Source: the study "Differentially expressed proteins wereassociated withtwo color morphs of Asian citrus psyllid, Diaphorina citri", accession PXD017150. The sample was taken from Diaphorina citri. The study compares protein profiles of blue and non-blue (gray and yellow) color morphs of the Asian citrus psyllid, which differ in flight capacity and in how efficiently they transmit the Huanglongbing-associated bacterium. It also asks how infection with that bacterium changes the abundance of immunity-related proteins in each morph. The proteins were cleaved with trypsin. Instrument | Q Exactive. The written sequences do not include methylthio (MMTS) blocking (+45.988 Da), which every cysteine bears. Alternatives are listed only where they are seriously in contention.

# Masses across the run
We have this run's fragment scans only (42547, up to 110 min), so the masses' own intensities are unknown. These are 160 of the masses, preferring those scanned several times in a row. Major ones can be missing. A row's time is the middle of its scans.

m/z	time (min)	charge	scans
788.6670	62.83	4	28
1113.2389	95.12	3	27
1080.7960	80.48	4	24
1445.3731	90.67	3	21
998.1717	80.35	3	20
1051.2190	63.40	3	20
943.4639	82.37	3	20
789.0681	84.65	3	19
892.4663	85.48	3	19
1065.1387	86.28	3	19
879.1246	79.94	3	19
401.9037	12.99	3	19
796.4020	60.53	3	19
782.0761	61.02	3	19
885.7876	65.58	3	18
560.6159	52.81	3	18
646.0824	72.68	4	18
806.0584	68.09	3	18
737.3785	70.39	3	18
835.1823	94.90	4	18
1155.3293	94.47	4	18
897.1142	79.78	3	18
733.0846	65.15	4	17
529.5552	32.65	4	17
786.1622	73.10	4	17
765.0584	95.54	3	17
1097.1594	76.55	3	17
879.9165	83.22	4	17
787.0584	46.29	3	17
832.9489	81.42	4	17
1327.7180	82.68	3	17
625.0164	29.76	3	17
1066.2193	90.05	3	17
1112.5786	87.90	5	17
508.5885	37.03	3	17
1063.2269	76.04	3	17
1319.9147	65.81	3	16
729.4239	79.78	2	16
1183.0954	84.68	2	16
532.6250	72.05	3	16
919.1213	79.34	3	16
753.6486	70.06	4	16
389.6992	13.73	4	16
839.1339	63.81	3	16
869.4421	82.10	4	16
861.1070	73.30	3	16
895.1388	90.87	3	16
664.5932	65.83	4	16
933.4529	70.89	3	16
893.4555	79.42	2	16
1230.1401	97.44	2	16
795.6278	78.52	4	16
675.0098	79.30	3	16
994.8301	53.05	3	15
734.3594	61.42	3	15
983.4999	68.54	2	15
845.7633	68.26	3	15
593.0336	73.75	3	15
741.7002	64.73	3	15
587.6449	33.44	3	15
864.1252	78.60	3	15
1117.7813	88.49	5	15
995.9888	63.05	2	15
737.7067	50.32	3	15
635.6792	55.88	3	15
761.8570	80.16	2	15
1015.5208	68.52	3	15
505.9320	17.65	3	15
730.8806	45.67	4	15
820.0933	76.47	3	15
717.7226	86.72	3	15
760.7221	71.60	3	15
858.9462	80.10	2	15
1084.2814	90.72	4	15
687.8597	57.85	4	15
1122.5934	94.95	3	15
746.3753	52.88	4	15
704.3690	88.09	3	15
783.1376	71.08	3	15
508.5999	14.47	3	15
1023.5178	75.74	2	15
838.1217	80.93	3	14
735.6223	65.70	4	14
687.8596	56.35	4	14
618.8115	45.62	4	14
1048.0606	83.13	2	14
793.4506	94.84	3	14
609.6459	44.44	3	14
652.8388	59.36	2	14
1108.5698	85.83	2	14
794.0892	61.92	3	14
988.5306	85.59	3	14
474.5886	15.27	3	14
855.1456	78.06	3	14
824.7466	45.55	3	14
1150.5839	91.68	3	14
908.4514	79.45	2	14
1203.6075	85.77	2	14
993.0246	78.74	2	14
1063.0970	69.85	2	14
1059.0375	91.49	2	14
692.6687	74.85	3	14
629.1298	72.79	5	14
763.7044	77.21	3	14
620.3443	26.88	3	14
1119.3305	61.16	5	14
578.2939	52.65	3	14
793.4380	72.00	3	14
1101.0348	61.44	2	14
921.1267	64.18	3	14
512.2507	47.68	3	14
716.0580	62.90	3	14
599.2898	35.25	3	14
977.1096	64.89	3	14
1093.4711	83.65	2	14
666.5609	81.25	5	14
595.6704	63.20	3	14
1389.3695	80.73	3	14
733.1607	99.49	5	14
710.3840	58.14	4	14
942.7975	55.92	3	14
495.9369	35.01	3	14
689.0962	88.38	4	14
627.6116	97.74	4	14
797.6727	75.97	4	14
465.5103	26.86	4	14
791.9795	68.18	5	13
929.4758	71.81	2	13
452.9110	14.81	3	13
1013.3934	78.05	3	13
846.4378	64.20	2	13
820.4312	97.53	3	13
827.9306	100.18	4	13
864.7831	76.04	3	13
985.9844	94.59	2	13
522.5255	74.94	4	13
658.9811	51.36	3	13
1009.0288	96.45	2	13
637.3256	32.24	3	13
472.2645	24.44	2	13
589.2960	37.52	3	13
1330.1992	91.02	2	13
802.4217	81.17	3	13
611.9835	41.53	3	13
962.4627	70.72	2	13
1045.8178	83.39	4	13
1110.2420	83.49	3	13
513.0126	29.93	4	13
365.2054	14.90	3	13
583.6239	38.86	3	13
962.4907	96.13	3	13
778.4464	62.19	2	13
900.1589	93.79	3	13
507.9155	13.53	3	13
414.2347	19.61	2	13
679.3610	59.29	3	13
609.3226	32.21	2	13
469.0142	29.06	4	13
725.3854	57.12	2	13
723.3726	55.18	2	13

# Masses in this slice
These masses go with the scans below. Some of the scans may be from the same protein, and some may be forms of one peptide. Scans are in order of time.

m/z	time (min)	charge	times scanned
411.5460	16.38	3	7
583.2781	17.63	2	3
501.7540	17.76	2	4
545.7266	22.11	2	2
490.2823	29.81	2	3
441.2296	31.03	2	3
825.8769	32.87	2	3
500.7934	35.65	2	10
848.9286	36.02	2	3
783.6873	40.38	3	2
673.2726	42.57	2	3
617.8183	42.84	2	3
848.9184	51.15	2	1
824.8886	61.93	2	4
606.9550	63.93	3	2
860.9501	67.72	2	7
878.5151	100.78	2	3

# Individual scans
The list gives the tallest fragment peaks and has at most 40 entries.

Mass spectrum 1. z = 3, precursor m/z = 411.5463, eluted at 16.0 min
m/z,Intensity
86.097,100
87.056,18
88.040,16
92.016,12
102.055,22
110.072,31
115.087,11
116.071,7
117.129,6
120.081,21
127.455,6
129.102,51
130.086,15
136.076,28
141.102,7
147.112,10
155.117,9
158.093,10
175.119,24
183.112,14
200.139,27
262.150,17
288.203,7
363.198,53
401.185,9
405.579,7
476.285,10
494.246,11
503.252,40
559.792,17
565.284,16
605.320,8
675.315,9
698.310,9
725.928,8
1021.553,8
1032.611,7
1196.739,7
Ion assignments: 86.097 immonium L/I, 87.056 a1, 88.040 immonium D, 102.055 immonium E, 158.093 y1-NH3, 175.119 y1, 200.139 a2, 262.150 y2, 363.198 y3, 476.285 y4, 494.246 y8-H2O++, 503.252 y8++, 559.792 y9++, 605.320 y5
Suggested sequence: NLERDELTSR, probability 0.99
Protein: Basement membrane-specific heparan sulfate proteoglycan core protein (LOC103509453, A0A3Q0ITJ2)

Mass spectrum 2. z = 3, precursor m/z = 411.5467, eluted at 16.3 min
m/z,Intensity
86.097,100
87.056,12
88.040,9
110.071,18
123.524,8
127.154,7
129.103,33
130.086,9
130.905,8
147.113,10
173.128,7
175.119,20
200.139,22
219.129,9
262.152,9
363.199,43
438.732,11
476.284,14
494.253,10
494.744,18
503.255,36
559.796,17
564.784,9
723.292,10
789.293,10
The same precursor as scan 1 and at about the same time. Shared peaks include that scan's y1, y2, y3, y4, y8++ and y9++.
Ion assignments: 86.097 immonium L/I, 87.056 a1, 88.040 immonium D, 175.119 y1, 200.139 a2, 262.152 y2, 363.199 y3, 438.732 y7++, 476.284 y4, 494.744 y8-NH3++, 503.255 y8++, 559.796 y9++
Suggested sequence: NLERDELTSR, probability 0.99
Protein: Basement membrane-specific heparan sulfate proteoglycan core protein (LOC103509453, A0A3Q0ITJ2)

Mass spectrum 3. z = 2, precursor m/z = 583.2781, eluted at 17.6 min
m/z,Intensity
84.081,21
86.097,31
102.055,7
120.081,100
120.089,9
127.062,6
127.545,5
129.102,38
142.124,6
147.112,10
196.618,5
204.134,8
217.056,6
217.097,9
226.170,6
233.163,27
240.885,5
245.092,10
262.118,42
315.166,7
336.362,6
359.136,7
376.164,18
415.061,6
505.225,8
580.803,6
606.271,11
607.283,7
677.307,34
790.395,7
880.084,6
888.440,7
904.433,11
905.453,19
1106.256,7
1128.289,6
Ion assignments: 84.081 immonium K-NH3, 86.097 immonium L/I, 102.055 immonium E, 120.081 immonium F, 129.102 y1-H2O, 147.112 y1, 204.134 y2, 245.092 b2-NH3, 262.118 b2, 315.166 y3-H2O, 359.136 b3-NH3, 376.164 b3, 505.225 y5, 606.271 y6, 677.307 y7, 790.395 y8, 904.433 y9
Suggested sequence: FNNIATGDEGK, probability 0.99
Protein: Basement membrane-specific heparan sulfate proteoglycan core protein (LOC103509453, A0A3Q0ITJ2)

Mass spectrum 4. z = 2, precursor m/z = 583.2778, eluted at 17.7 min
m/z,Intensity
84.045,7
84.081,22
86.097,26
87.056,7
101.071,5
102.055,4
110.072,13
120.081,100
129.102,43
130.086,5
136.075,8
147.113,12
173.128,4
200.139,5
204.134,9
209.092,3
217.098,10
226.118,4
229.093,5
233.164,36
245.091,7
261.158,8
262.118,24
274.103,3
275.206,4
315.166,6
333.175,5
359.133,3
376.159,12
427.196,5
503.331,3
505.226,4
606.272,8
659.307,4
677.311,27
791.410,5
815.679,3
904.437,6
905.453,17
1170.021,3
Same precursor as scan 3 and at about the same time. Shared peaks include scan 3's b2, b3, y1, y2, y5, y6, y7 and y9.
Ion assignments: 84.045 immonium E-H2O, 84.081 immonium K-NH3, 86.097 immonium L/I, 87.056 immonium N, 102.055 immonium E, 120.081 immonium F, 129.102 y1-H2O, 130.086 y1-NH3, 147.113 y1, 204.134 y2, 229.093 int NN, 245.091 b2-NH3, 262.118 b2, 274.103 int TGD, 315.166 y3-H2O, 333.175 y3, 359.133 b3-NH3, 376.159 b3, 505.226 y5, 606.272 y6, 659.307 y7-H2O, 677.311 y7, 904.437 y9
Suggested sequence: FNNIATGDEGK, probability 0.99
Protein: Basement membrane-specific heparan sulfate proteoglycan core protein (LOC103509453, A0A3Q0ITJ2)

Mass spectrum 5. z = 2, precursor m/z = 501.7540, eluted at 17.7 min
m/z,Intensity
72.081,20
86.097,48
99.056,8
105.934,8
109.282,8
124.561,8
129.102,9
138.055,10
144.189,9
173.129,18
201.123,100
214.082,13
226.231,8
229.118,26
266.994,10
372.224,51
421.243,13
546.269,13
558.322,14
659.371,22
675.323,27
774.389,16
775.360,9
Ion assignments: -
Suggested sequence: unidentified

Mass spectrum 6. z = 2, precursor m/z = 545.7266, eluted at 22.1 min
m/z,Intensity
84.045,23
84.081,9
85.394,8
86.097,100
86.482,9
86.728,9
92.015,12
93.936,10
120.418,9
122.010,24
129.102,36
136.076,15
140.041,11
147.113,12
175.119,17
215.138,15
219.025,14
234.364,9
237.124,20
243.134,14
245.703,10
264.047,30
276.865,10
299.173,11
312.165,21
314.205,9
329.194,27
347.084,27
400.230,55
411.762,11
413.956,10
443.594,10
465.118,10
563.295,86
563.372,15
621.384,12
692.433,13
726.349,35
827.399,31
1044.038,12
Ion assignments: 122.010 a1, 136.076 immonium Y, 175.119 y1, 264.047 b2, 312.165 y3-NH3, 329.194 y3, 347.084 b3-H2O, 400.230 y4, 563.295 y5, 726.349 y6, 827.399 y7
Suggested sequence: CNTYYAPGR, probability 0.99
Protein: Basement membrane-specific heparan sulfate proteoglycan core protein (LOC103509453, A0A3Q0ITJ2)

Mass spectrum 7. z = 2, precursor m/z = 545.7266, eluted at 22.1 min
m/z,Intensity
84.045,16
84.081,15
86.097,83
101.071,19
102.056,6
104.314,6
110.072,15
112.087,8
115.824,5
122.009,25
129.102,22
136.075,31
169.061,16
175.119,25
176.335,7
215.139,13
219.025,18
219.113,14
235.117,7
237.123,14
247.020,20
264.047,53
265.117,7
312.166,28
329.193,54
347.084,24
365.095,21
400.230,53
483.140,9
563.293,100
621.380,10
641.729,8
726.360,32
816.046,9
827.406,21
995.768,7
Same precursor as scan 6 and at about the same time. The peaks in common include scan 6's b2, y1, y3, y4, y5, y6 and y7.
Ion assignments: 112.087 immonium R-NH3, 122.009 a1, 136.075 immonium Y, 175.119 y1, 237.123 int TY-CO, 247.020 b2-NH3, 264.047 b2, 265.117 int TY, 312.166 y3-NH3, 329.193 y3, 347.084 b3-H2O, 365.095 b3, 400.230 y4, 563.293 y5, 726.360 y6, 827.406 y7
Suggested sequence: CNTYYAPGR, probability 0.99
Protein: Basement membrane-specific heparan sulfate proteoglycan core protein (LOC103509453, A0A3Q0ITJ2)

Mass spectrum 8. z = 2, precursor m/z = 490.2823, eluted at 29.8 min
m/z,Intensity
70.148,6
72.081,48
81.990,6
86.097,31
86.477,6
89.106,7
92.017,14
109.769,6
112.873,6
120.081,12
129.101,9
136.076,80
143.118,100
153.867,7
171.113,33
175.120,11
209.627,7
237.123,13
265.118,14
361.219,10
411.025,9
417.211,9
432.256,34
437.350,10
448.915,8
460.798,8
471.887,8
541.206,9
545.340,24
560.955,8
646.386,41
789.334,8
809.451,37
Ion assignments: 72.081 immonium V, 86.097 immonium L/I, 136.076 immonium Y, 143.118 a2, 171.113 b2, 175.120 y1, 237.123 int YT-CO, 265.118 int YT, 361.219 y3, 417.211 b4-H2O, 432.256 y4, 545.340 y5, 646.386 y6, 809.451 y7
Suggested sequence: AVYTIASVR, probability 0.99
Protein: Basement membrane-specific heparan sulfate proteoglycan core protein (LOC103509453, A0A3Q0ITJ2)

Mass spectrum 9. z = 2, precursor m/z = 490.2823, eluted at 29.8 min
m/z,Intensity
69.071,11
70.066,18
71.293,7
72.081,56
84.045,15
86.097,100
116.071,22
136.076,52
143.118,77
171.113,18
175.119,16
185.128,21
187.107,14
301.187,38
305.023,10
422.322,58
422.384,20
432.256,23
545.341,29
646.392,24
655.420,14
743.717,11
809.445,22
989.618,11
The same precursor as scan 8 and at about the same time. Recurring here: that scan's b2, y1, y4, y5, y6 and y7.
Ion assignments: 72.081 immonium V, 86.097 immonium L/I, 136.076 immonium Y, 143.118 a2, 171.113 b2, 175.119 y1, 185.128 int IA, 187.107 int SV, 432.256 y4, 545.341 y5, 646.392 y6, 809.445 y7
Suggested sequence: AVYTIASVR, probability 0.99
Protein: Basement membrane-specific heparan sulfate proteoglycan core protein (LOC103509453, A0A3Q0ITJ2)

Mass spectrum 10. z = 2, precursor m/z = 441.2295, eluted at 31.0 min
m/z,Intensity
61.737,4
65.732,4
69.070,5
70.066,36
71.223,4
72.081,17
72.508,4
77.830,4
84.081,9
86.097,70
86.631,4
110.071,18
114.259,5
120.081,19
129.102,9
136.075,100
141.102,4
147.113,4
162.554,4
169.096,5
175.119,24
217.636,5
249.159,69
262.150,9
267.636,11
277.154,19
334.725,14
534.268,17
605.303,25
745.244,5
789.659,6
Ion assignments: 70.066 immonium P, 86.097 immonium L/I, 120.081 immonium F, 136.075 immonium Y, 141.102 int AP-CO, 169.096 int AP, 175.119 y1, 249.159 a2, 267.636 y4++, 277.154 b2, 534.268 y4, 605.303 y5
Suggested sequence: YIAPFDR, probability 0.70
Protein: Basement membrane-specific heparan sulfate proteoglycan core protein (LOC103509453, A0A3Q0ITJ2), if the peptide is right

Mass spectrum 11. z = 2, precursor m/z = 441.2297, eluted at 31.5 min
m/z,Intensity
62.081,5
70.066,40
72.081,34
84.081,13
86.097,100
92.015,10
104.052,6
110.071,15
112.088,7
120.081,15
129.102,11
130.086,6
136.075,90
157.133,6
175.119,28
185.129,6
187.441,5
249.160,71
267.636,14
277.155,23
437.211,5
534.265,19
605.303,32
Ion assignments: 70.066 immonium P, 86.097 immonium L/I, 112.088 immonium R-NH3, 120.081 immonium F, 136.075 immonium Y, 157.133 int IA-CO, 175.119 y1, 185.129 int IA, 249.160 a2, 267.636 y4++, 277.155 b2, 437.211 y3, 534.265 y4, 605.303 y5
Suggested sequence: YIAPFDR, probability 0.95
Protein: Basement membrane-specific heparan sulfate proteoglycan core protein (LOC103509453, A0A3Q0ITJ2)

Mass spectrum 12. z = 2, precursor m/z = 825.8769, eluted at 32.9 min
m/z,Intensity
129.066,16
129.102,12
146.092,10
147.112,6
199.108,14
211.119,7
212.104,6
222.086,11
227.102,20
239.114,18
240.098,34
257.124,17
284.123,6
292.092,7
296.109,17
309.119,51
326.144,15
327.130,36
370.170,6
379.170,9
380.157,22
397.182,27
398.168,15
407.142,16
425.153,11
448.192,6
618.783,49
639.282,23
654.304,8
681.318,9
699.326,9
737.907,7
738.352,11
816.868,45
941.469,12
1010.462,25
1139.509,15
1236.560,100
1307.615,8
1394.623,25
Ion assignments: 129.102 y1-H2O, 147.112 y1, 199.108 int PE-CO, 227.102 int PE, 239.114 b2-H2O, 240.098 b2-NH3, 257.124 b2, 284.123 int PEG, 296.109 y2, 326.144 b3-H2O, 327.130 b3-NH3, 397.182 b4-H2O, 398.168 b4-NH3, 407.142 y3-H2O, 425.153 y3, 618.783 y11++, 639.282 y5, 654.304 y12++, 738.352 y6, 816.868 p-H2O++, 1010.462 y9, 1139.509 y10, 1236.560 y11, 1394.623 y13
Suggested sequence: QQSAPEGSQVTIECK, probability 0.99
Protein: Basement membrane-specific heparan sulfate proteoglycan core protein (LOC103509453, A0A3Q0ITJ2)

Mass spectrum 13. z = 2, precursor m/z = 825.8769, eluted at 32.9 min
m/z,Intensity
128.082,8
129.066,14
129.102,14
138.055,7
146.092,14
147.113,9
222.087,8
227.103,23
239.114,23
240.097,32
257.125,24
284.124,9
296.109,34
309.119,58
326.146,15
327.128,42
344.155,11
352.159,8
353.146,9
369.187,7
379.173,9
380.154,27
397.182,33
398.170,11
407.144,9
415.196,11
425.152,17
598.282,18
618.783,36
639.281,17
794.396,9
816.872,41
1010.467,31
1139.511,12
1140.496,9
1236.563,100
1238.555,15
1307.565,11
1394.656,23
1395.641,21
Same precursor as scan 12 and at about the same time. The peaks in common include scan 12's y1, y2, y3, y5, y9, y10, y11 and y11++.
Ion assignments: 129.102 y1-H2O, 147.113 y1, 227.103 int PE, 239.114 b2-H2O, 240.097 b2-NH3, 257.125 b2, 284.124 int PEG, 296.109 y2, 326.146 b3-H2O, 327.128 b3-NH3, 344.155 b3, 397.182 b4-H2O, 398.170 b4-NH3, 407.144 y3-H2O, 415.196 b4, 425.152 y3, 598.282 int PEGSQV, 618.783 y11++, 639.281 y5, 816.872 p-H2O++, 1010.467 y9, 1139.511 y10, 1236.563 y11
Suggested sequence: QQSAPEGSQVTIECK, probability 0.99
Protein: Basement membrane-specific heparan sulfate proteoglycan core protein (LOC103509453, A0A3Q0ITJ2)

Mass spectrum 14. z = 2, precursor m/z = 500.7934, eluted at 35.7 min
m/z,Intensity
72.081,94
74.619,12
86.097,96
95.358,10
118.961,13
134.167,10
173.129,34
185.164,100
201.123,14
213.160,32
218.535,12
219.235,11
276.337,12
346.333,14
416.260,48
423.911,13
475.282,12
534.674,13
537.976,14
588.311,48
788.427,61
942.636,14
Ion assignments: 72.081 immonium V, 86.097 immonium L/I, 185.164 a2, 213.160 b2, 416.260 y3, 788.427 y6
Suggested sequence: VLKEDQIR, probability 0.60
Protein: tRNA (uracil(54)-C(5))-methyltransferase (LOC103511834, A0A3Q0IYF9), if the peptide is right

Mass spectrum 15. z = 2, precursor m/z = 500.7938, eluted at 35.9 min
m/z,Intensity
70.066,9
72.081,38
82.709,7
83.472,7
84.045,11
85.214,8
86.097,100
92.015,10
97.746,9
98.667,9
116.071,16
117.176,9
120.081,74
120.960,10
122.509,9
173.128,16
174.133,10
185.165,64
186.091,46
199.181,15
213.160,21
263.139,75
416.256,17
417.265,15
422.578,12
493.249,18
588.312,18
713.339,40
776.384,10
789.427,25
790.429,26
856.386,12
Ion assignments: 72.081 immonium V, 84.045 immonium E-H2O, 86.097 immonium L/I, 185.165 a2, 213.160 b2, 416.256 y3
Suggested sequence: VLKEDQIR, probability 0.85
Protein: tRNA (uracil(54)-C(5))-methyltransferase (LOC103511834, A0A3Q0IYF9)

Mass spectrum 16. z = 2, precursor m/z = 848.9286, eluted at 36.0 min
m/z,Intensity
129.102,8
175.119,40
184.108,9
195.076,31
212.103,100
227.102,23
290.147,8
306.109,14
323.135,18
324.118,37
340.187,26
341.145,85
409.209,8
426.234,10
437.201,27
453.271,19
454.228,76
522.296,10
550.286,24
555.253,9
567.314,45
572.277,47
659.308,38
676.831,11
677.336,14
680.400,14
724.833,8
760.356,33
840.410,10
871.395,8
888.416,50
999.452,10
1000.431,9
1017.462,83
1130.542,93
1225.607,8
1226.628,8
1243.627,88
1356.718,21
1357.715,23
Ion assignments: 175.119 y1, 184.108 a2, 195.076 b2-NH3, 212.103 b2, 227.102 int PE, 290.147 y2, 323.135 b3-H2O, 324.118 b3-NH3, 340.187 int PEI, 341.145 b3, 426.234 a4, 437.201 b4-NH3, 453.271 int PEII, 454.228 b4, 550.286 b5-NH3, 555.253 y5-NH3, 567.314 b5, 572.277 y5, 659.308 y6, 680.400 b6, 760.356 y7, 840.410 p-NH3++, 871.395 y8-NH3, 888.416 y8, 999.452 y9-H2O, 1000.431 y9-NH3, 1017.462 y9, 1130.542 y10, 1225.607 y11-H2O, 1243.627 y11, 1356.718 y12, 1357.715 y12 iso1
Suggested sequence: NPEIIIEQTSPANDR, probability 0.99
Protein: Basement membrane-specific heparan sulfate proteoglycan core protein (LOC103509453, A0A3Q0ITJ2)

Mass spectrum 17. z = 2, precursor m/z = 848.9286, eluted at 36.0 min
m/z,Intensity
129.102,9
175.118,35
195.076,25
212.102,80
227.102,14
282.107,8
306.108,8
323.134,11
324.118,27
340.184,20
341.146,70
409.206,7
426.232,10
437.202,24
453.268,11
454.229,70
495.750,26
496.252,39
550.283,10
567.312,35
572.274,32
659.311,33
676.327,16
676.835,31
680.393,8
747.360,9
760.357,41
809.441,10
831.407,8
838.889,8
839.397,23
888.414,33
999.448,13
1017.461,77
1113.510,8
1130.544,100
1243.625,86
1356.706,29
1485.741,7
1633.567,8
The same precursor as scan 16 and at about the same time. Recurring here: scan 16's y5, y6, y7, y8, y9, y10, y11 and y12.
Ion assignments: 175.118 y1, 195.076 b2-NH3, 212.102 b2, 227.102 int PE, 323.134 b3-H2O, 324.118 b3-NH3, 340.184 int PEI, 341.146 b3, 426.232 a4, 437.202 b4-NH3, 453.268 int PEII, 454.229 b4, 550.283 b5-NH3, 567.312 b5, 572.274 y5, 659.311 y6, 680.393 b6, 760.357 y7, 809.441 b7, 888.414 y8, 999.448 y9-H2O, 1017.461 y9, 1113.510 y10-NH3, 1130.544 y10, 1243.625 y11, 1356.706 y12, 1485.741 y13
Suggested sequence: NPEIIIEQTSPANDR, probability 0.99
Protein: Basement membrane-specific heparan sulfate proteoglycan core protein (LOC103509453, A0A3Q0ITJ2)

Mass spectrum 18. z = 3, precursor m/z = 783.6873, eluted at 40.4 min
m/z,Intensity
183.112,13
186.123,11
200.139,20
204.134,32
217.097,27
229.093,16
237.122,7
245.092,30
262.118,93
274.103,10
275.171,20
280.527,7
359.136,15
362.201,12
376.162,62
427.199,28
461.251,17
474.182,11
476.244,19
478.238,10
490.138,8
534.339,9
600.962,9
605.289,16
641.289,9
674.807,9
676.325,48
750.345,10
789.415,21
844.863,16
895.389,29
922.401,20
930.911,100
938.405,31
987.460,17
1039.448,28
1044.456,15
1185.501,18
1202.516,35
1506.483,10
Compared with scan 3, the neutral mass is about 1183.50 Da heavier. Shared peaks include scan 3's b2, b3 and y2.
Ion assignments: 186.123 y2-H2O, 204.134 y2, 229.093 int NN, 245.092 b2-NH3, 262.118 b2, 274.103 int TGD, 275.171 y3, 359.136 b3-NH3, 362.201 y4, 376.162 b3, 476.244 y5, 605.289 y6, 676.325 y7, 789.415 y8, 844.863 y16++, 895.389 y17++, 922.401 y18-NH3++, 930.911 y18++, 938.405 y9, 987.460 y19++, 1039.448 y10, 1044.456 y20++, 1185.501 y11-NH3, 1202.516 y11
Suggested sequence: FNNIATGDEGKYTCIAENSAGK, probability 0.99
Protein: Basement membrane-specific heparan sulfate proteoglycan core protein (LOC103509453, A0A3Q0ITJ2)

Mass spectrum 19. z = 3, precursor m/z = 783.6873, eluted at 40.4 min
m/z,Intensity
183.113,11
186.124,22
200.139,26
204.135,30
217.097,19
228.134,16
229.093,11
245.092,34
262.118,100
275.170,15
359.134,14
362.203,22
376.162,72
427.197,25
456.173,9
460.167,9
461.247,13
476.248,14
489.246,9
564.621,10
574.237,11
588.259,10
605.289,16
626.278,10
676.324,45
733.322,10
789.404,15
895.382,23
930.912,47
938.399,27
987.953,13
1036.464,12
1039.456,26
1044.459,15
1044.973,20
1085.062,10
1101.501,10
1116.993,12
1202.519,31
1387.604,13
Same precursor as scan 18 and at about the same time. Shared peaks include scan 18's y7, y8, y9, y10, y11, y17++, y18++ and y20++.
Ion assignments: 186.124 y2-H2O, 200.139 int NI-CO, 204.135 y2, 228.134 int NI, 229.093 int NN, 245.092 b2-NH3, 262.118 b2, 275.170 y3, 359.134 b3-NH3, 362.203 y4, 376.162 b3, 461.247 a4, 476.248 y5, 489.246 b4, 588.259 y6-NH3, 605.289 y6, 676.324 y7, 789.404 y8, 895.382 y17++, 930.912 y18++, 938.399 y9, 1039.456 y10, 1044.459 y20++, 1101.501 y21++, 1202.519 y11
Suggested sequence: FNNIATGDEGKYTCIAENSAGK, probability 0.99
Protein: Basement membrane-specific heparan sulfate proteoglycan core protein (LOC103509453, A0A3Q0ITJ2)

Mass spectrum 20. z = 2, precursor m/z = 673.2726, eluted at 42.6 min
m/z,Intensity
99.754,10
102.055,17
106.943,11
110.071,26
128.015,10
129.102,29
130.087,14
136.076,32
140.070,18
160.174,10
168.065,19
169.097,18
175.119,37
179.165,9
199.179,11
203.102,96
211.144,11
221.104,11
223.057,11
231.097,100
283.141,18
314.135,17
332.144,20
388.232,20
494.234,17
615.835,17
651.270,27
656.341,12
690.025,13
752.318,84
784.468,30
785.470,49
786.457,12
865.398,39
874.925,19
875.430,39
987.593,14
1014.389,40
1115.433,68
Ion assignments: 102.055 immonium E, 175.119 y1, 203.102 a2, 231.097 b2, 314.135 b3-H2O, 332.144 b3, 388.232 y3, 651.270 y5, 752.318 y6, 865.398 y7, 1014.389 y8, 1115.433 y9
Suggested sequence: TETCLTNCVNR, probability 0.99
Protein: Mitochondrial import inner membrane translocase subunit (LOC103511040, A0A1S3D442)

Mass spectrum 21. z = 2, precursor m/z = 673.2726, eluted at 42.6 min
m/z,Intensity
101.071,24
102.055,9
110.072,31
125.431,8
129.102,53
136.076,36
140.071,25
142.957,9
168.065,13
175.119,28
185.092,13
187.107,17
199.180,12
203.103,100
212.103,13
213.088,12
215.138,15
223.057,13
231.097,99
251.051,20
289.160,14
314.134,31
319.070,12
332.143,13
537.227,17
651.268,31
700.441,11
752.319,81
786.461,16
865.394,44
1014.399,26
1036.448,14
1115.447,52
The same precursor as scan 20 and at about the same time. Shared peaks include scan 20's b2, b3, y1, y5, y6, y7, y8 and y9.
Ion assignments: 102.055 immonium E, 175.119 y1, 203.103 a2, 213.088 b2-H2O, 215.138 int LT, 223.057 int TC-CO, 231.097 b2, 251.051 int TC, 289.160 y2, 314.134 b3-H2O, 332.143 b3, 537.227 y4, 651.268 y5, 752.319 y6, 865.394 y7, 1014.399 y8, 1115.447 y9
Suggested sequence: TETCLTNCVNR, probability 0.99
Protein: Mitochondrial import inner membrane translocase subunit (LOC103511040, A0A1S3D442)

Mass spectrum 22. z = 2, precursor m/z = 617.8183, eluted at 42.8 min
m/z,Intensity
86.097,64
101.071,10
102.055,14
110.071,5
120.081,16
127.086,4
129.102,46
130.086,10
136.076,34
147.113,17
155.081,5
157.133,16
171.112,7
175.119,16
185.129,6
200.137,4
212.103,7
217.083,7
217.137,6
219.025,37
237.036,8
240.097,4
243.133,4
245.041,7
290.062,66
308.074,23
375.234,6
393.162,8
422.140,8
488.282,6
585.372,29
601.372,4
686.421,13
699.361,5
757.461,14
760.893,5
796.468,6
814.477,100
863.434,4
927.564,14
Ion assignments: 86.097 immonium L/I, 157.133 int AI-CO, 171.112 int IG, 175.119 y1, 185.129 int AI, 219.025 b2-H2O, 237.036 b2, 290.062 b3-H2O, 308.074 b3, 375.234 y3, 585.372 y5, 686.421 y6, 757.461 y7, 796.468 y8-H2O, 814.477 y8, 927.564 y9
Suggested sequence: CSAIGATPISIR, probability 0.99
Protein: Basement membrane-specific heparan sulfate proteoglycan core protein (LOC103509453, A0A3Q0ITJ2)

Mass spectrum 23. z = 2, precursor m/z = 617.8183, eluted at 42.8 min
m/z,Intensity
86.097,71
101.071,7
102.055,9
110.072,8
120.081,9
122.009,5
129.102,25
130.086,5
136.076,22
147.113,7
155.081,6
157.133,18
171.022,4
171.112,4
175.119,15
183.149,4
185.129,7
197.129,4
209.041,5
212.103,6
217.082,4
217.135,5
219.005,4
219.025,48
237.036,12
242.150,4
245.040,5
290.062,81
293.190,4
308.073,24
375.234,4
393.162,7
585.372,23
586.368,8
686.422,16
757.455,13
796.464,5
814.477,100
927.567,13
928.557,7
Same precursor as scan 22 and at about the same time. Recurring here: that scan's b3, y1, y3, y5, y6, y7, y8 and y9.
Ion assignments: 86.097 immonium L/I, 122.009 a1, 157.133 int AI-CO, 171.112 int IG, 175.119 y1, 185.129 int AI, 209.041 a2, 219.025 b2-H2O, 237.036 b2, 242.150 int AIG, 290.062 b3-H2O, 308.073 b3, 375.234 y3, 585.372 y5, 686.422 y6, 757.455 y7, 796.464 y8-H2O, 814.477 y8, 927.567 y9
Suggested sequence: CSAIGATPISIR, probability 0.99
Protein: Basement membrane-specific heparan sulfate proteoglycan core protein (LOC103509453, A0A3Q0ITJ2)

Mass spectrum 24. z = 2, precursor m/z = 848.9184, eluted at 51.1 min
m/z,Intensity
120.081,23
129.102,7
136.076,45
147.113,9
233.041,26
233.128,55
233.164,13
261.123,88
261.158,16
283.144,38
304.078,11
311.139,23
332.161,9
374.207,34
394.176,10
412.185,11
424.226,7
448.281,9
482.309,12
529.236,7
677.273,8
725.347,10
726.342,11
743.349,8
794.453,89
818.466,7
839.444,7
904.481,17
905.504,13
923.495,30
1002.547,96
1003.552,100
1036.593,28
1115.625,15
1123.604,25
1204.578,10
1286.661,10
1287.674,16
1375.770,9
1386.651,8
Ion assignments: 129.102 y1-H2O, 136.076 immonium Y, 147.113 y1, 233.041 b2-H2O, 304.078 b3-H2O, 332.161 int APY, 374.207 int PYL, 677.273 b6-H2O, 818.466 y7, 905.504 y8, 1002.547 y9, 1003.552 y9 iso1, 1115.625 y10, 1375.770 y12
Suggested sequence: CTAPYLPSTENTIIK, probability 0.90
Protein: Basement membrane-specific heparan sulfate proteoglycan core protein (LOC103509453, A0A3Q0ITJ2)

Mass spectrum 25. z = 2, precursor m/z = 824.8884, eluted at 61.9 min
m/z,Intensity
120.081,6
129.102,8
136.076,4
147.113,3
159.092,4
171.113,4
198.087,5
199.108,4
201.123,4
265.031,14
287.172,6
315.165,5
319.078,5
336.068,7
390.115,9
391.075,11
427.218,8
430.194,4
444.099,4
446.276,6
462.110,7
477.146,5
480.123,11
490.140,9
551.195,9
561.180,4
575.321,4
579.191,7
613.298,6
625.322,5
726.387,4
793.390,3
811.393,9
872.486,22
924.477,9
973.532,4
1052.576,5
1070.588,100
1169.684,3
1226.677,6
Ion assignments: 129.102 y1-H2O, 147.113 y1, 159.092 immonium W, 171.113 int PT-CO, 199.108 int PT, 201.123 int SL, 265.031 b2, 315.165 int ASGV, 336.068 b3, 427.218 int PSLE, 446.276 y3, 462.110 b5-H2O, 480.123 b5, 551.195 a6, 561.180 b6-H2O, 575.321 y4, 579.191 b6, 613.298 int PSLEW, 625.322 int PTPSLE, 726.387 int PSLEWI, 872.486 y7, 973.532 y8, 1052.576 y9-H2O, 1070.588 y9, 1226.677 y11
Suggested sequence: CDASGVPTPSLEWIK, probability 0.99
Protein: Basement membrane-specific heparan sulfate proteoglycan core protein (LOC103509453, A0A3Q0ITJ2)

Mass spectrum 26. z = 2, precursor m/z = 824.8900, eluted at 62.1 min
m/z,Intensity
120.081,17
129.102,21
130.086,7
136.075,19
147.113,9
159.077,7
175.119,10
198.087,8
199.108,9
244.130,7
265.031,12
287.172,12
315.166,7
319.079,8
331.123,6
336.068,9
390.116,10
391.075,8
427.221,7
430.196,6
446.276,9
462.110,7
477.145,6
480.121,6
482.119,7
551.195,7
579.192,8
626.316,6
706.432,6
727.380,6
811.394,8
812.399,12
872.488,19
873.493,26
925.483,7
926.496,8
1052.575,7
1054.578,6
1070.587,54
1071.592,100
Same precursor as scan 25 and at about the same time. Shared peaks include that scan's b2, b3, b5, b6, y1, y3, y7 and y9.
Ion assignments: 129.102 y1-H2O, 130.086 y1-NH3, 147.113 y1, 244.130 int SGV, 265.031 b2, 315.166 int ASGV, 331.123 int DASG, 336.068 b3, 427.221 int PSLE, 446.276 y3, 462.110 b5-H2O, 480.121 b5, 551.195 a6, 579.192 b6, 872.488 y7, 1052.575 y9-H2O, 1070.587 y9
Suggested sequence: CDASGVPTPSLEWIK, probability 0.99
Protein: Basement membrane-specific heparan sulfate proteoglycan core protein (LOC103509453, A0A3Q0ITJ2)

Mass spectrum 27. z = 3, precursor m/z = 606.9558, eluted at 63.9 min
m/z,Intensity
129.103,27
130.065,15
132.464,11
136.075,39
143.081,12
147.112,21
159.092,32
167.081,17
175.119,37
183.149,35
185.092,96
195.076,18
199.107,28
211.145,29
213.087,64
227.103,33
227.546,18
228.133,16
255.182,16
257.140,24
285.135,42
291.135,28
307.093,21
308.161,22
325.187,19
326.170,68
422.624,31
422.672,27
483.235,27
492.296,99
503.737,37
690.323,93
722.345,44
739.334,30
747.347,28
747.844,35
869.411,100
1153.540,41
Ion assignments: 175.119 y1, 183.149 int PL-CO, 185.092 a2, 195.076 b2-H2O, 199.107 int PE-CO, 211.145 int PL, 213.087 b2, 227.103 int PE, 228.133 int LN, 257.140 int FH-CO, 285.135 int FH, 308.161 b3-H2O, 325.187 int PLN, 326.170 b3, 492.296 y4, 503.737 y8++, 690.323 y11++, 722.345 y6, 747.347 y12++, 747.844 y12++ iso1, 869.411 y7, 1153.540 y9
Suggested sequence: DPLNPEFHFDN[Deamidated]GIFR, probability 0.98
Protein: Basement membrane-specific heparan sulfate proteoglycan core protein (LOC103509453, A0A3Q0ITJ2)

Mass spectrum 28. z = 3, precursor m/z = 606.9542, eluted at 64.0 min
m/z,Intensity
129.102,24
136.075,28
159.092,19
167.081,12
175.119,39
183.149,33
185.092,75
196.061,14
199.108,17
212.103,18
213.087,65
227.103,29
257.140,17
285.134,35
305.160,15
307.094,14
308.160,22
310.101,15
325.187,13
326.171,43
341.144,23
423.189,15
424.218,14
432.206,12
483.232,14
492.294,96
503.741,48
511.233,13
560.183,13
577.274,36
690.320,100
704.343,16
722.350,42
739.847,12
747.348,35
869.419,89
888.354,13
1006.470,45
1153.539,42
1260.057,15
The same precursor as scan 27 and at about the same time. Shared peaks include scan 27's y1, y4, y6, y7, y8++, y9, y11++ and y12++.
Ion assignments: 175.119 y1, 185.092 a2, 199.108 int PE-CO, 212.103 int NP, 213.087 b2, 227.103 int PE, 257.140 int FH-CO, 285.134 int FH, 305.160 y2-NH3, 308.160 b3-H2O, 325.187 int PLN, 326.171 b3, 341.144 int NPE, 423.189 b4-NH3, 432.206 int FHF, 492.294 y4, 503.741 y8++, 511.233 int PEFH, 577.274 y9++, 690.320 y11++, 704.343 y6-H2O, 722.350 y6, 747.348 y12++, 869.419 y7, 1006.470 y8, 1153.539 y9
Suggested sequence: DPLNPEFHFDN[Deamidated]GIFR, probability 0.98
Protein: Basement membrane-specific heparan sulfate proteoglycan core protein (LOC103509453, A0A3Q0ITJ2)

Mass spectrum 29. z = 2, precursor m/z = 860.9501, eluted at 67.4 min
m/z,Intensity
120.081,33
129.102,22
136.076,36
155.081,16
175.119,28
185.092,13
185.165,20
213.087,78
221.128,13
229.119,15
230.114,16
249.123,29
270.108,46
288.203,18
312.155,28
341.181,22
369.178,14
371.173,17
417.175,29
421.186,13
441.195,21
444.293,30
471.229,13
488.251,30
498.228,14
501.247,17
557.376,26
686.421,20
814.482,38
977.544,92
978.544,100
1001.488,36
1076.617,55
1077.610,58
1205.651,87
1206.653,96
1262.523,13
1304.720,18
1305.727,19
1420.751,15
Ion assignments: 120.081 immonium F, 136.076 immonium Y, 155.081 int GP, 175.119 y1, 185.092 int PD-CO, 213.087 int PD, 229.119 int VE, 270.108 int GPD, 288.203 y2, 312.155 int PDV, 369.178 int GPDV, 417.175 b4, 441.195 int PDVE, 444.293 y4, 557.376 y5, 686.421 y6, 814.482 y7, 977.544 y8, 978.544 y8 iso1, 1076.617 y9, 1205.651 y10, 1206.653 y10 iso1, 1304.720 y11, 1305.727 y11 iso1
Suggested sequence: FGPDVEVYQELGVLR, probability 0.99
Protein: Basement membrane-specific heparan sulfate proteoglycan core protein (LOC103509453, A0A3Q0ITJ2)

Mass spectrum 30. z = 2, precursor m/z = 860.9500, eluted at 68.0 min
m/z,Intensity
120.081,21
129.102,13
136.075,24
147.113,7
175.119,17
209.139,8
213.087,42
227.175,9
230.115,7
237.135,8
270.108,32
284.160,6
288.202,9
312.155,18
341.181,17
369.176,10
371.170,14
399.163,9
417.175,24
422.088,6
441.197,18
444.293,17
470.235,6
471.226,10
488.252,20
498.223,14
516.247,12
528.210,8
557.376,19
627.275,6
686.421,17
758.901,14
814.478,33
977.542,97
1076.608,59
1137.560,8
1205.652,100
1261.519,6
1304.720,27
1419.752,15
The same precursor as scan 29. Recurring here: scan 29's y4, y5, y6, y7, y8, y9, y10 and y11.
Ion assignments: 120.081 immonium F, 136.075 immonium Y, 175.119 y1, 213.087 int PD, 270.108 int GPD, 288.202 y2, 312.155 int PDV, 369.176 int GPDV, 399.163 b4-H2O, 417.175 b4, 441.197 int PDVE, 444.293 y4, 488.252 a5, 516.247 b5, 557.376 y5, 627.275 b6-H2O, 686.421 y6, 758.901 y13++, 814.478 y7, 977.542 y8, 1076.608 y9, 1205.652 y10, 1304.720 y11, 1419.752 y12
Suggested sequence: FGPDVEVYQELGVLR, probability 0.99
Protein: Basement membrane-specific heparan sulfate proteoglycan core protein (LOC103509453, A0A3Q0ITJ2)

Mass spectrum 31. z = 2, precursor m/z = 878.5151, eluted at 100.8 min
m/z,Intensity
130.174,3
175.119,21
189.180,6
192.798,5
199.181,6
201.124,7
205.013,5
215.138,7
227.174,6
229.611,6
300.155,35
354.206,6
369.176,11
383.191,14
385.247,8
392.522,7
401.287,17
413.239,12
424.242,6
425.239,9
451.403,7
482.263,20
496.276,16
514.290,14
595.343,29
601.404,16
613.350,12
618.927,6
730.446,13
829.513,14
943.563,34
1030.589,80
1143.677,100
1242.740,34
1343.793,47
Ion assignments: 175.119 y1, 199.181 int LL-CO, 201.124 int TV, 215.138 int LT, 227.174 int LL, 300.155 b3, 385.247 a4, 401.287 y3, 413.239 b4, 496.276 b5-H2O, 514.290 b5, 595.343 b6-H2O, 601.404 y5, 613.350 b6, 730.446 y6, 829.513 y7, 943.563 y8, 1030.589 y9, 1143.677 y10, 1242.740 y11, 1343.793 y12
Suggested sequence: ADLLTVLSNVESILIR, probability 0.99
Protein: Basement membrane-specific heparan sulfate proteoglycan core protein (LOC103509453, A0A3Q0ITJ2)

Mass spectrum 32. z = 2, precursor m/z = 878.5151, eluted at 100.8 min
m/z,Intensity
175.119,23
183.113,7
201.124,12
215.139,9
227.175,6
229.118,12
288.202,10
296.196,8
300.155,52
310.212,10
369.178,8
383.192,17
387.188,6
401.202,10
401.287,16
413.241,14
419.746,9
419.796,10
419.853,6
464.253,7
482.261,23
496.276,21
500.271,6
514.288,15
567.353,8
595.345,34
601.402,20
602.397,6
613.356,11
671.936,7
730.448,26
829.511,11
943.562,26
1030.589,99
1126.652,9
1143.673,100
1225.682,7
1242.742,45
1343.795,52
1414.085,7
Same precursor as scan 31 and at about the same time. The peaks in common include scan 31's y5, y6, y7, y8, y9, y10, y11 and y12.
Ion assignments: 175.119 y1, 183.113 int TV-H2O, 201.124 int TV, 215.139 int LT, 227.175 int LL, 229.118 int DL, 288.202 y2, 300.155 b3, 401.287 y3, 413.241 b4, 496.276 b5-H2O, 514.288 b5, 595.345 b6-H2O, 601.402 y5, 613.356 b6, 730.448 y6, 829.511 y7, 943.562 y8, 1030.589 y9, 1126.652 y10-NH3, 1143.673 y10, 1242.742 y11, 1343.795 y12
Suggested sequence: ADLLTVLSNVESILIR, probability 0.99
Protein: Basement membrane-specific heparan sulfate proteoglycan core protein (LOC103509453, A0A3Q0ITJ2)

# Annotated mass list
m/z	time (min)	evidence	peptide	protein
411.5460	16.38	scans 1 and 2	NLERDELTSR	Basement membrane-specific heparan sulfate proteoglycan core protein (A0A3Q0ITJ2)
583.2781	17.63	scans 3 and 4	FNNIATGDEGK	Basement membrane-specific heparan sulfate proteoglycan core protein (A0A3Q0ITJ2)
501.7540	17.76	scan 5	unknown	-
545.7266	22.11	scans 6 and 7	CNTYYAPGR	Basement membrane-specific heparan sulfate proteoglycan core protein (A0A3Q0ITJ2)
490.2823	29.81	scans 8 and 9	AVYTIASVR	Basement membrane-specific heparan sulfate proteoglycan core protein (A0A3Q0ITJ2)
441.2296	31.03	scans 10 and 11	YIAPFDR	Basement membrane-specific heparan sulfate proteoglycan core protein (A0A3Q0ITJ2)
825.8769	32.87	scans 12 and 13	QQSAPEGSQVTIECK	Basement membrane-specific heparan sulfate proteoglycan core protein (A0A3Q0ITJ2)
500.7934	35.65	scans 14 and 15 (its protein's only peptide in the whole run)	VLKEDQIR	tRNA (uracil(54)-C(5))-methyltransferase (A0A3Q0IYF9) (rests on one peptide)
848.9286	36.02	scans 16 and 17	NPEIIIEQTSPANDR	Basement membrane-specific heparan sulfate proteoglycan core protein (A0A3Q0ITJ2)
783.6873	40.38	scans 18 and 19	FNNIATGDEGKYTCIAENSAGK	Basement membrane-specific heparan sulfate proteoglycan core protein (A0A3Q0ITJ2)
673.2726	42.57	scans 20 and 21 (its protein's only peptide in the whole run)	TETCLTNCVNR	Mitochondrial import inner membrane translocase subunit (A0A1S3D442) (rests on one peptide)
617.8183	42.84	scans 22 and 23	CSAIGATPISIR	Basement membrane-specific heparan sulfate proteoglycan core protein (A0A3Q0ITJ2)
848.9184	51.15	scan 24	CTAPYLPSTENTIIK	Basement membrane-specific heparan sulfate proteoglycan core protein (A0A3Q0ITJ2)
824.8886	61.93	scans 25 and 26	CDASGVPTPSLEWIK	Basement membrane-specific heparan sulfate proteoglycan core protein (A0A3Q0ITJ2)
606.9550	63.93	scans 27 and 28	DPLNPEFHFDN[Deamidated]GIFR	Basement membrane-specific heparan sulfate proteoglycan core protein (A0A3Q0ITJ2)
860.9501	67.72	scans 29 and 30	FGPDVEVYQELGVLR	Basement membrane-specific heparan sulfate proteoglycan core protein (A0A3Q0ITJ2)
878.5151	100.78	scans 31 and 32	ADLLTVLSNVESILIR	Basement membrane-specific heparan sulfate proteoglycan core protein (A0A3Q0ITJ2)

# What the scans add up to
- Scans 1, 2, 3, 4, 6, 7, 8, 9, 11, 12, 13, 16, 17, 18, 19, 22, 23, 24, 25, 26, 27, 28, 29, 30, 31 and 32: 14 peptides of Basement membrane-specific heparan sulfate proteoglycan core protein (LOC103509453, A0A3Q0ITJ2). These scans cover residues 1151-1166, 1498-1512, 1516-1530, 1595-1609, 1700-1714, 1825-1861, 1911-1936, 2066-2077, 2158-2166 and 2228-2242 of its 3125 residues. Scan 10 may belong here too.